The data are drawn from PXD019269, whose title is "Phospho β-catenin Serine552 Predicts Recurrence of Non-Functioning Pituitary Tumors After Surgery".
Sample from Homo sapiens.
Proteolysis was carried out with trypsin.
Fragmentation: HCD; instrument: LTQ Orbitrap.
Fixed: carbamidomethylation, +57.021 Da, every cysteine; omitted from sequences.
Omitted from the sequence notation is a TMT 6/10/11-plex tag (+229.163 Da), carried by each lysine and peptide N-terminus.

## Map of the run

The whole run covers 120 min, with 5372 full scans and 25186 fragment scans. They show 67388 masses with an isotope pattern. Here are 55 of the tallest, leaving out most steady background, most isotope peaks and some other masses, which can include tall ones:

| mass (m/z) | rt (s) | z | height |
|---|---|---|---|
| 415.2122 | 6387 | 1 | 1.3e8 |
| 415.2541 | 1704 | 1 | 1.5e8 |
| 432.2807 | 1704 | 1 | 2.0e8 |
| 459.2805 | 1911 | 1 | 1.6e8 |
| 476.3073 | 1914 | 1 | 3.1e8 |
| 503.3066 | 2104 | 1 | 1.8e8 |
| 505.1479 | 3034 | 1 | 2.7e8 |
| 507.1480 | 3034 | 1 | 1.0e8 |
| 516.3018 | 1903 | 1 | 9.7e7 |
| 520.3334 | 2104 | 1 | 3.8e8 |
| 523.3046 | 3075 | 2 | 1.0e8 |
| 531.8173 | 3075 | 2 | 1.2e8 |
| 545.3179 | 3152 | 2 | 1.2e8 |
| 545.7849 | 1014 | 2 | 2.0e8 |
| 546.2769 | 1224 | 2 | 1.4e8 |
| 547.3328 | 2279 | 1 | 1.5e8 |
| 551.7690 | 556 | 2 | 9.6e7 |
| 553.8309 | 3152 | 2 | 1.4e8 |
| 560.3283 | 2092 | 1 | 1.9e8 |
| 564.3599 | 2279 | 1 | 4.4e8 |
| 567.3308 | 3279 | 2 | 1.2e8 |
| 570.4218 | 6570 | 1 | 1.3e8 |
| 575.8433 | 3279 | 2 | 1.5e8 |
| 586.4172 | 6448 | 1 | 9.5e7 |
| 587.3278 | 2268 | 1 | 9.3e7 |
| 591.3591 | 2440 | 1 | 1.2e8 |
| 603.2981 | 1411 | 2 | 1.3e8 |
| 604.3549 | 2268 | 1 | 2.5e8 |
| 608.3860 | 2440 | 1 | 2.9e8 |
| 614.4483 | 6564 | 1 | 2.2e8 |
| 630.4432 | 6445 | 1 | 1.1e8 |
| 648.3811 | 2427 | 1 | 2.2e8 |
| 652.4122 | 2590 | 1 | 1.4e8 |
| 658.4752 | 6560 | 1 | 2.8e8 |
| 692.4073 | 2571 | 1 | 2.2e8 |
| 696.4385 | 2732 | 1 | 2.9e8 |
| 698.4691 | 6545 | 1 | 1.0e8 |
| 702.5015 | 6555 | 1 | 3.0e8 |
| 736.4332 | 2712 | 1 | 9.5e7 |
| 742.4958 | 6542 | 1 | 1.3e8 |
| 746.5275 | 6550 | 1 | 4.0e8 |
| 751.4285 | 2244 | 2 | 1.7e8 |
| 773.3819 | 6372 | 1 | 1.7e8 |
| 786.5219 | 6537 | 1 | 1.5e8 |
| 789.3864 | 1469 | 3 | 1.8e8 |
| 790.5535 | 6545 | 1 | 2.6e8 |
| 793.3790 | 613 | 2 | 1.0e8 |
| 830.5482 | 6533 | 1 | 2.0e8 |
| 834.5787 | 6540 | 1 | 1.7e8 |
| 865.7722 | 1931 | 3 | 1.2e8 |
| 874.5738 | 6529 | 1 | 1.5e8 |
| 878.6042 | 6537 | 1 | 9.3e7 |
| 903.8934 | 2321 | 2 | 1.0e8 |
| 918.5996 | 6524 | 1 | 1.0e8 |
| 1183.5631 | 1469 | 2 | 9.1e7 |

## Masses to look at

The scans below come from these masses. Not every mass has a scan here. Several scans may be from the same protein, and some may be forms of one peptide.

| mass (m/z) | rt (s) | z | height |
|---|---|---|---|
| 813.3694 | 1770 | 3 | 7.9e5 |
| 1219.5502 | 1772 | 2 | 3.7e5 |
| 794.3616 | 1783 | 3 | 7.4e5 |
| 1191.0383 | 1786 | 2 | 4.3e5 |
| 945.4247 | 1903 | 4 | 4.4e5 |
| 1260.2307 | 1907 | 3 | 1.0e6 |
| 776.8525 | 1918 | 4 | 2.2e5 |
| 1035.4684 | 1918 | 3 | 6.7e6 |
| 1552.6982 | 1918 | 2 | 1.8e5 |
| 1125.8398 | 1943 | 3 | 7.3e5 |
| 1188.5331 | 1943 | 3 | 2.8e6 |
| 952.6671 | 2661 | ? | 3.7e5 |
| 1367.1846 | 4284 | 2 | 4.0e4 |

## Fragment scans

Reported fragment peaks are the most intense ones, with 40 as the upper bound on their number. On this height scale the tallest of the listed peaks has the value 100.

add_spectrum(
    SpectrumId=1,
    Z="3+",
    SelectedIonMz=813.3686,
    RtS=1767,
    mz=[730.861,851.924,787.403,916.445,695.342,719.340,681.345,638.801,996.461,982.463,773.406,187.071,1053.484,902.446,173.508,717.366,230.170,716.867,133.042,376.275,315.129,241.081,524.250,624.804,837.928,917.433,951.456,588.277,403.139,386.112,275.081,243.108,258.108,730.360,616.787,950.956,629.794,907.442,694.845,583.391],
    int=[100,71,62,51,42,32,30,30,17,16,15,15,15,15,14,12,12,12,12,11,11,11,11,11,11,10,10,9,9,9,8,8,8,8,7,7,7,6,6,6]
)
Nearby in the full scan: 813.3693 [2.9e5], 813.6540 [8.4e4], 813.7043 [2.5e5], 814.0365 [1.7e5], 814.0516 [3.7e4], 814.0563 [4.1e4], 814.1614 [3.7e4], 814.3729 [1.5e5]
Best match: GSETDGRDQTIALEECNQEG - near certain
Source protein: Immunoglobulin superfamily member 1 (IGSF1, Q8N6C5)
Fragment ions:
- 133.042: imm(C(cam))
- 187.071: y2-18
- 230.170: whole tag
- 243.108: int NQ
- 258.108: int QE
- 275.081: int CN
- 315.129: y3-18
- 403.139: int CNQ
- 524.250: b8(2+)
- 588.277: b9(2+)
- 629.794: b10-18(2+)
- 638.801: b10(2+)
- 695.342: b11(2+)
- 719.340: b5
- 730.861: b12(2+)
- 787.403: b13(2+)
- 851.924: b14(2+)
- 907.442: b15-18(2+)
- 916.445: b15(2+)
- 996.461: b16(2+)
- 1053.484: b17(2+)

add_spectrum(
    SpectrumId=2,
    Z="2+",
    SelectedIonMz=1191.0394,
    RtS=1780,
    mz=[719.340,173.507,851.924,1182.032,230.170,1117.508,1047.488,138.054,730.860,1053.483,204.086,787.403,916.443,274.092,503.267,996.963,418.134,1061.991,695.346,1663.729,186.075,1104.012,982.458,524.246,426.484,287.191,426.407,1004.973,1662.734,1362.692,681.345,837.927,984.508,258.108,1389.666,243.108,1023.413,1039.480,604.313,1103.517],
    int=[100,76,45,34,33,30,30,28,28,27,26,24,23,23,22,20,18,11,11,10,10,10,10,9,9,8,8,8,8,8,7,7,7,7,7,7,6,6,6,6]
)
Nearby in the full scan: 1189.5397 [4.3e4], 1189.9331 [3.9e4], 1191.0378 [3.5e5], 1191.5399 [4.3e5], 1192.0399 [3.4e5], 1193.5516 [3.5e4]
Against scan 1, this peptide measures about 57.02 Da lighter. Shared peaks include scan 1's b5, b11(2+), b12(2+), b13(2+), b14(2+), b15(2+) and b17(2+).
Best match: GSETDGRDQTIALEECNQE - near certain
Source protein: Immunoglobulin superfamily member 1 (IGSF1, Q8N6C5)
Fragment ions:
- 230.170: whole tag
- 243.108: int NQ
- 258.108: y2-18
- 287.191: b1
- 503.267: b3
- 604.313: b4
- 695.346: b11(2+)
- 719.340: b5
- 730.860: b12(2+)
- 787.403: b13(2+)
- 851.924: b14(2+)
- 916.443: b15(2+)
- 1047.488: b8
- 1053.483: b17(2+)
- 1117.508: b18(2+)
- 1182.032: precursor-18(2+)
- 1389.666: b11
- 1662.734: y14
- 1663.729: y14 iso1

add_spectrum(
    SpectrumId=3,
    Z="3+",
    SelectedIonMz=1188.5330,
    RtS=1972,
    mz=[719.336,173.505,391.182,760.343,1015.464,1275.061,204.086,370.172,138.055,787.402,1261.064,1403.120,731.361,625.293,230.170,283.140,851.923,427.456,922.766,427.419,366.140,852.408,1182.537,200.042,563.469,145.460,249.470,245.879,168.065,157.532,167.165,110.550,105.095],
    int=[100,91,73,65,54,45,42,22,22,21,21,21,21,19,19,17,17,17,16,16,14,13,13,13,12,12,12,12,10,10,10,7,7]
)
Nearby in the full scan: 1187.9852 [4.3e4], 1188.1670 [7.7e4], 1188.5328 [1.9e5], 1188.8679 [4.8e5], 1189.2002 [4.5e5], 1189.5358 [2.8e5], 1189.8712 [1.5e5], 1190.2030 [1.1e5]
Relative to scan 1, the neutral mass is about 1125.49 Da heavier. Recurring here: that scan's b5, b13(2+) and b14(2+).
Best match: GSETDGRDQTIALEECNQEGEPGTPANSPSST - toss-up
Source protein: Immunoglobulin superfamily member 1 (IGSF1, Q8N6C5), if the peptide is right
Fragment ions:
- 230.170: whole tag
- 283.140: int PAN
- 370.172: int PANS
- 391.182: y4
- 719.336: b5
- 760.343: y8
- 787.402: b13(2+)
- 851.923: b14(2+)
- 1015.464: y11
- 1182.537: precursor-18(3+)
- 1275.061: b21(2+)

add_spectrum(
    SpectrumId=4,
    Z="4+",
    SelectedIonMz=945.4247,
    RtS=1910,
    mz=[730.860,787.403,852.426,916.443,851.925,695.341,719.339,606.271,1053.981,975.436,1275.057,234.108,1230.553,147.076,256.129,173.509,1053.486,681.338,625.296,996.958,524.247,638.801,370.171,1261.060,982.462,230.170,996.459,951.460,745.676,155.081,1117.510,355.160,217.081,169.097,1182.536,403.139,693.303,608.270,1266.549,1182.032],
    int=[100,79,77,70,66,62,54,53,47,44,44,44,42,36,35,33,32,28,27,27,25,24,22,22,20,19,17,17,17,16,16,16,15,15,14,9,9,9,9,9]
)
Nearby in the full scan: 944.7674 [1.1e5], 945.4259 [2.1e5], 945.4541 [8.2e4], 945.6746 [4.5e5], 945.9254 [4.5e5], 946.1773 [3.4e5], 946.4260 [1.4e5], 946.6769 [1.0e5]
Relative to scan 1, the neutral mass is about 1340.59 Da heavier. The peaks in common include scan 1's b10(2+), b11(2+), b12(2+), b13(2+), b14(2+), b15(2+), b16(2+) and b17(2+).
Best match: GSETDGRDQTIALEECNQEGEPGTPANSPSSTSQ - near certain
Source protein: Immunoglobulin superfamily member 1 (IGSF1, Q8N6C5)
Fragment ions:
- 147.076: y1
- 155.081: int PG
- 169.097: int PA
- 217.081: y2-17
- 230.170: whole tag
- 234.108: y2
- 256.129: int PGT
- 370.171: int PANS
- 403.139: int CNQ
- 524.247: b8(2+)
- 606.271: y6
- 638.801: b10(2+)
- 693.303: y7
- 695.341: b11(2+)
- 719.339: b5
- 730.860: b12(2+)
- 787.403: b13(2+)
- 851.925: b14(2+)
- 852.426: b14(2+) iso1
- 916.443: b15(2+)
- 975.436: y10
- 996.459: b16(2+)
- 996.958: b16(2+) iso1
- 1053.486: b17(2+)
- 1053.981: b17(2+) iso1
- 1117.510: b18(2+)
- 1182.032: b19(2+)
- 1182.536: b19(2+) iso1
- 1230.553: y13
- 1266.549: b21-17(2+)
- 1275.057: b21(2+)

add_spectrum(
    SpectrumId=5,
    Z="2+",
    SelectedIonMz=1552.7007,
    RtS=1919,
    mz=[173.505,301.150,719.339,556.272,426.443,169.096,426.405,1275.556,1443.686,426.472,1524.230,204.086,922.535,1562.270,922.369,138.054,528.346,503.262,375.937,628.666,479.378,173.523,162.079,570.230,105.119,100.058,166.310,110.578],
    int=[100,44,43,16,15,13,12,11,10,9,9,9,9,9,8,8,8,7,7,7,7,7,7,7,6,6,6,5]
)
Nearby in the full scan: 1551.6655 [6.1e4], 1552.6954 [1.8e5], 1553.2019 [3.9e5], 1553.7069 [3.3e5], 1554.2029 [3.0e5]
Relative to scan 4, this peptide measures about 674.28 Da lighter. The peaks in common include scan 4's b5. Shifted by that mass: scan 4's y10 to 301.150 (y3 here), y13 to 556.272 (y6 here).
Best match: GSETDGRDQTIALEECNQEGEPGTPAN - toss-up
Source protein: Immunoglobulin superfamily member 1 (IGSF1, Q8N6C5), if the peptide is right
Fragment ions:
- 301.150: y3
- 503.262: b3
- 556.272: y6
- 719.339: b5
- 1443.686: b12-17

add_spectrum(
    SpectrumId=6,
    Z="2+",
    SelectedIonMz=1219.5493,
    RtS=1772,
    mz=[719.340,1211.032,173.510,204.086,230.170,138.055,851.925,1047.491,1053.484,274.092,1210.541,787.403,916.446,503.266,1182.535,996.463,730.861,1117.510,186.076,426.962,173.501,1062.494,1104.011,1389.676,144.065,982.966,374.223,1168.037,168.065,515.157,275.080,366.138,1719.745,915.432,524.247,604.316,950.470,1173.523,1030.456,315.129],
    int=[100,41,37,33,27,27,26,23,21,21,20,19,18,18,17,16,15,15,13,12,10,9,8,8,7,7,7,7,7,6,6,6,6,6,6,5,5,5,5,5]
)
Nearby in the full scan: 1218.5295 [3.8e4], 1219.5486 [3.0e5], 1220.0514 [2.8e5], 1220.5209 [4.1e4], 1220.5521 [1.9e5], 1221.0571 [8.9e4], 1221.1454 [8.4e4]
The same neutral mass as scan 1, in a different charge state and at about the same time. The peaks in common include that scan's b5, b12(2+), b13(2+), b14(2+), b15(2+), b16(2+) and b17(2+).
Best match: GSETDGRDQTIALEECNQEG - near certain
Source protein: Immunoglobulin superfamily member 1 (IGSF1, Q8N6C5)
Fragment ions:
- 230.170: whole tag
- 275.080: int CN
- 315.129: y3-18
- 374.223: b2
- 503.266: b3
- 604.316: b4
- 719.340: b5
- 730.861: b12(2+)
- 787.403: b13(2+)
- 851.925: b14(2+)
- 915.432: b7-17
- 916.446: b15(2+)
- 996.463: b16(2+)
- 1030.456: b8-17
- 1047.491: b8
- 1053.484: b17(2+)
- 1117.510: b18(2+)
- 1173.523: b19-17(2+)
- 1210.541: precursor-18(2+)
- 1211.032: precursor-17(2+)
- 1389.676: b11
- 1719.745: y15

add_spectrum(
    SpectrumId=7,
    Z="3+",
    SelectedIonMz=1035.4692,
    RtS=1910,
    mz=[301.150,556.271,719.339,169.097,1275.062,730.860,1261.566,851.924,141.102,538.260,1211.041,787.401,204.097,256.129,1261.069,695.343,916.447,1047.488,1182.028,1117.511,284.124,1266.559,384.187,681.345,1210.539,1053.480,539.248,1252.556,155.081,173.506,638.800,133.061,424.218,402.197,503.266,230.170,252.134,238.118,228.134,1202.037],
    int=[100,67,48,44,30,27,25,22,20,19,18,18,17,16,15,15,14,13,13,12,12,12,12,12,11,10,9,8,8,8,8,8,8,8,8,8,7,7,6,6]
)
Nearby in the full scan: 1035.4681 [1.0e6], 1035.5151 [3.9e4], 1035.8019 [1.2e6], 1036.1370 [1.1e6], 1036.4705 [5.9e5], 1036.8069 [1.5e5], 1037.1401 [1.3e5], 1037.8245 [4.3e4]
Relative to scan 6, the neutral mass is about 666.30 Da heavier. The peaks in common include that scan's b5, b8, b12(2+), b13(2+), b14(2+), b15(2+), b17(2+) and b18(2+).
Best match: GSETDGRDQTIALEECNQEGEPGTPAN - near certain
Source protein: Immunoglobulin superfamily member 1 (IGSF1, Q8N6C5)
Fragment ions:
- 133.061: y1
- 141.102: int PA-28
- 155.081: int PG
- 169.097: int PA
- 204.097: y2
- 230.170: whole tag
- 238.118: int PGT-18
- 256.129: int PGT
- 284.124: y3-17
- 301.150: y3
- 384.187: y4-18
- 402.197: y4
- 424.218: int PGTPA
- 503.266: b3
- 538.260: y6-18
- 539.248: y6-17
- 556.271: y6
- 638.800: b10(2+)
- 695.343: b11(2+)
- 719.339: b5
- 730.860: b12(2+)
- 787.401: b13(2+)
- 851.924: b14(2+)
- 916.447: b15(2+)
- 1047.488: b8
- 1053.480: b17(2+)
- 1117.511: b18(2+)
- 1182.028: b19(2+)
- 1202.037: b20-17(2+)
- 1210.539: b20(2+)
- 1211.041: b20(2+) iso1
- 1266.559: b21-17(2+)
- 1275.062: b21(2+)

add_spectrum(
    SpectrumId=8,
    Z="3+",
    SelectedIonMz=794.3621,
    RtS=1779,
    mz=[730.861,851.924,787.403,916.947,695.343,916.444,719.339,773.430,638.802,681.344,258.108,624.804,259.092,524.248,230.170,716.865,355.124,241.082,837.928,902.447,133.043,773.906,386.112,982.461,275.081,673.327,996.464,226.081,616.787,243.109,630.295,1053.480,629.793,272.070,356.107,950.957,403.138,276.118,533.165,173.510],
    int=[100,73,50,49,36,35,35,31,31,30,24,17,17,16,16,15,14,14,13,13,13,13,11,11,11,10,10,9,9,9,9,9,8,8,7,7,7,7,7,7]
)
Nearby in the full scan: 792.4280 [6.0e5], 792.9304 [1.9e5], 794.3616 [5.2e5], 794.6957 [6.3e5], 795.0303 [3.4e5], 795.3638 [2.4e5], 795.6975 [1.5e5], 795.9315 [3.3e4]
Same neutral mass as scan 2, in a different charge state and at about the same time. Shared peaks include that scan's b5, b11(2+), b12(2+), b13(2+), b14(2+), b15(2+) and b17(2+).
Best match: GSETDGRDQTIALEECNQE - near certain
Source protein: Immunoglobulin superfamily member 1 (IGSF1, Q8N6C5)
Fragment ions:
- 133.043: imm(C(cam))
- 230.170: whole tag
- 243.109: int NQ
- 258.108: y2-18
- 259.092: y2-17
- 275.081: int CN
- 276.118: y2
- 403.138: int CNQ
- 524.248: b8(2+)
- 533.165: y4-17
- 629.793: b10-18(2+)
- 630.295: b10-18(2+) iso1
- 638.802: b10(2+)
- 695.343: b11(2+)
- 719.339: b5
- 730.861: b12(2+)
- 787.403: b13(2+)
- 851.924: b14(2+)
- 916.444: b15(2+)
- 916.947: b15(2+) iso1
- 996.464: b16(2+)
- 1053.480: b17(2+)

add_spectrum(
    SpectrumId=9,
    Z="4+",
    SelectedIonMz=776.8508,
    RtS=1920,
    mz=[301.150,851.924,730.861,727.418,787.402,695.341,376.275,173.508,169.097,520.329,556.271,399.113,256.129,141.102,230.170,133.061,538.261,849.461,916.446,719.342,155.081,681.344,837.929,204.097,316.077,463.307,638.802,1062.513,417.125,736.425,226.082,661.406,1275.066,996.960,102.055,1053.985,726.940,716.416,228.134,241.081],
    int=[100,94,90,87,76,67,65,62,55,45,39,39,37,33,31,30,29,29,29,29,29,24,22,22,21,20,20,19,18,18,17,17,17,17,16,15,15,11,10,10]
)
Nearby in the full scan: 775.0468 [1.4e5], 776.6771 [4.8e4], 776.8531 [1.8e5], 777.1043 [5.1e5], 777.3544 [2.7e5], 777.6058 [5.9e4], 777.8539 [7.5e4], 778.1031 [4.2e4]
The same neutral mass as scan 7, at another charge and at about the same time. The peaks in common include scan 7's b13(2+), b14(2+), b15(2+), b21(2+), y1, y2, y3 and y6.
Best match: GSETDGRDQTIALEECNQEGEPGTPAN - very likely
Source protein: Immunoglobulin superfamily member 1 (IGSF1, Q8N6C5)
Fragment ions:
- 102.055: imm(E)
- 133.061: y1
- 141.102: int PA-28
- 155.081: int PG
- 169.097: int PA
- 204.097: y2
- 230.170: whole tag
- 256.129: int PGT
- 301.150: y3
- 538.261: y6-18
- 556.271: y6
- 638.802: b10(2+)
- 695.341: b11(2+)
- 719.342: b5
- 730.861: b12(2+)
- 787.402: b13(2+)
- 851.924: b14(2+)
- 916.446: b15(2+)
- 1275.066: b21(2+)

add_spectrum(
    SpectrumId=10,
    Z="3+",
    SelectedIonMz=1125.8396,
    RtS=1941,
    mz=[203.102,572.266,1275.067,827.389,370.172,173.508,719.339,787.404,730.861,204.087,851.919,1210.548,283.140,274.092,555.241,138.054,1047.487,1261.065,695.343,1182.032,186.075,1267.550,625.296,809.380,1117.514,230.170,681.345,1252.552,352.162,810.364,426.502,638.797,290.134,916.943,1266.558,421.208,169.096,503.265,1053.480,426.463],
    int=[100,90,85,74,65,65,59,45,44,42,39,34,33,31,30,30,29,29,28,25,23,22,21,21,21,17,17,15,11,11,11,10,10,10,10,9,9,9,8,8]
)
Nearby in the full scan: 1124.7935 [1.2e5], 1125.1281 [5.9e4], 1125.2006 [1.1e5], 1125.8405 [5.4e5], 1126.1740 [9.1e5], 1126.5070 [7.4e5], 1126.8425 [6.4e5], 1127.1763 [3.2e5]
Against scan 7, this peptide measures about 271.11 Da heavier. Recurring here: that scan's b12(2+), b13(2+), b14(2+), b17(2+), b18(2+), b19(2+), b20(2+) and b21(2+). Moved by the same mass: scan 7's y3 to 572.266 (y6 here), y6 to 827.389 (y9 here).
Best match: GSETDGRDQTIALEECNQEGEPGTPANSPS - near certain
Source protein: Immunoglobulin superfamily member 1 (IGSF1, Q8N6C5)
Fragment ions:
- 169.096: int PA
- 203.102: y2
- 230.170: whole tag
- 283.140: int PAN
- 290.134: y3
- 370.172: int PANS
- 503.265: b3
- 555.241: y6-17
- 572.266: y6
- 638.797: b10(2+)
- 695.343: b11(2+)
- 719.339: b5
- 730.861: b12(2+)
- 787.404: b13(2+)
- 809.380: y9-18
- 810.364: y9-17
- 827.389: y9
- 851.919: b14(2+)
- 1047.487: b8
- 1053.480: b17(2+)
- 1117.514: b18(2+)
- 1182.032: b19(2+)
- 1210.548: b20(2+)
- 1252.552: y13-18
- 1266.558: b21-17(2+)
- 1275.067: b21(2+)

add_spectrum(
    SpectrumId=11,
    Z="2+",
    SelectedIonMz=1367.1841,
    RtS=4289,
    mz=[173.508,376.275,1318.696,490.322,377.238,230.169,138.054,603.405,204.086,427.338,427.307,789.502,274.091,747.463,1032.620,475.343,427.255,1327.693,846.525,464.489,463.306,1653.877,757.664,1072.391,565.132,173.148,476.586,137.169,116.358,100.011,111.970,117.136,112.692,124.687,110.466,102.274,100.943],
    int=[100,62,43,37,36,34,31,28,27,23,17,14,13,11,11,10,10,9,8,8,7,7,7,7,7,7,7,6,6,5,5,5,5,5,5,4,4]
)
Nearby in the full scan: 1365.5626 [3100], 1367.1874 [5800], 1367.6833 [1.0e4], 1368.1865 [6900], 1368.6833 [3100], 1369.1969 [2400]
Best match: FIIGSVS[Phospho]EDNSEDEISNLVK - likely; alternatively FIIGSVSEDNS[Phospho]EDEISNLVK - long shot
Same sequence; the site is what is uncertain.
Source protein: Acetyl-CoA carboxylase 1 (ACACA, Q13085)
Fragment ions under the best match:
- 230.169: whole tag
- 376.275: y1
- 377.238: b1
- 475.343: y2
- 490.322: b2
- 603.405: b3
- 747.463: b5
- 789.502: y5
- 846.525: b6

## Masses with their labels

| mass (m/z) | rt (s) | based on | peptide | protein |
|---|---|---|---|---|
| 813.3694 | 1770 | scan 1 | GSETDGRDQTIALEECNQEG | IGSF1 |
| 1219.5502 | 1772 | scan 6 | GSETDGRDQTIALEECNQEG | IGSF1 |
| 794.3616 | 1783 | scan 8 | GSETDGRDQTIALEECNQE | IGSF1 |
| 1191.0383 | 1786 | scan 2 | GSETDGRDQTIALEECNQE | IGSF1 |
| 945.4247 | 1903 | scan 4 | GSETDGRDQTIALEECNQEGEPGTPANSPSSTSQ | IGSF1 |
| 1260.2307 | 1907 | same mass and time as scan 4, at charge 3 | GSETDGRDQTIALEECNQEGEPGTPANSPSSTSQ | IGSF1 |
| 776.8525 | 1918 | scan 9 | GSETDGRDQTIALEECNQEGEPGTPAN | IGSF1 |
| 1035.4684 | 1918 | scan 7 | GSETDGRDQTIALEECNQEGEPGTPAN | IGSF1 |
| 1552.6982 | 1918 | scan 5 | GSETDGRDQTIALEECNQEGEPGTPAN (uncertain) | IGSF1, if the peptide is right |
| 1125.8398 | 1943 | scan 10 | GSETDGRDQTIALEECNQEGEPGTPANSPS | IGSF1 |
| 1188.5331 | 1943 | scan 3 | GSETDGRDQTIALEECNQEGEPGTPANSPSST (uncertain) | IGSF1, if the peptide is right |
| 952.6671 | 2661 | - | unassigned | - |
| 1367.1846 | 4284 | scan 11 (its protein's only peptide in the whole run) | FIIGSVS[Phospho]EDNSEDEISNLVK (site uncertain) | ACACA (rests on one peptide) |

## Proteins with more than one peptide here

- Scans 1, 2, 4, 6, 7, 8, 9 and 10: 5 peptides of Immunoglobulin superfamily member 1 (IGSF1, Q8N6C5). These scans cover residues 1293-1326 of its 1336 residues. Scans 3 and 5 may belong here too.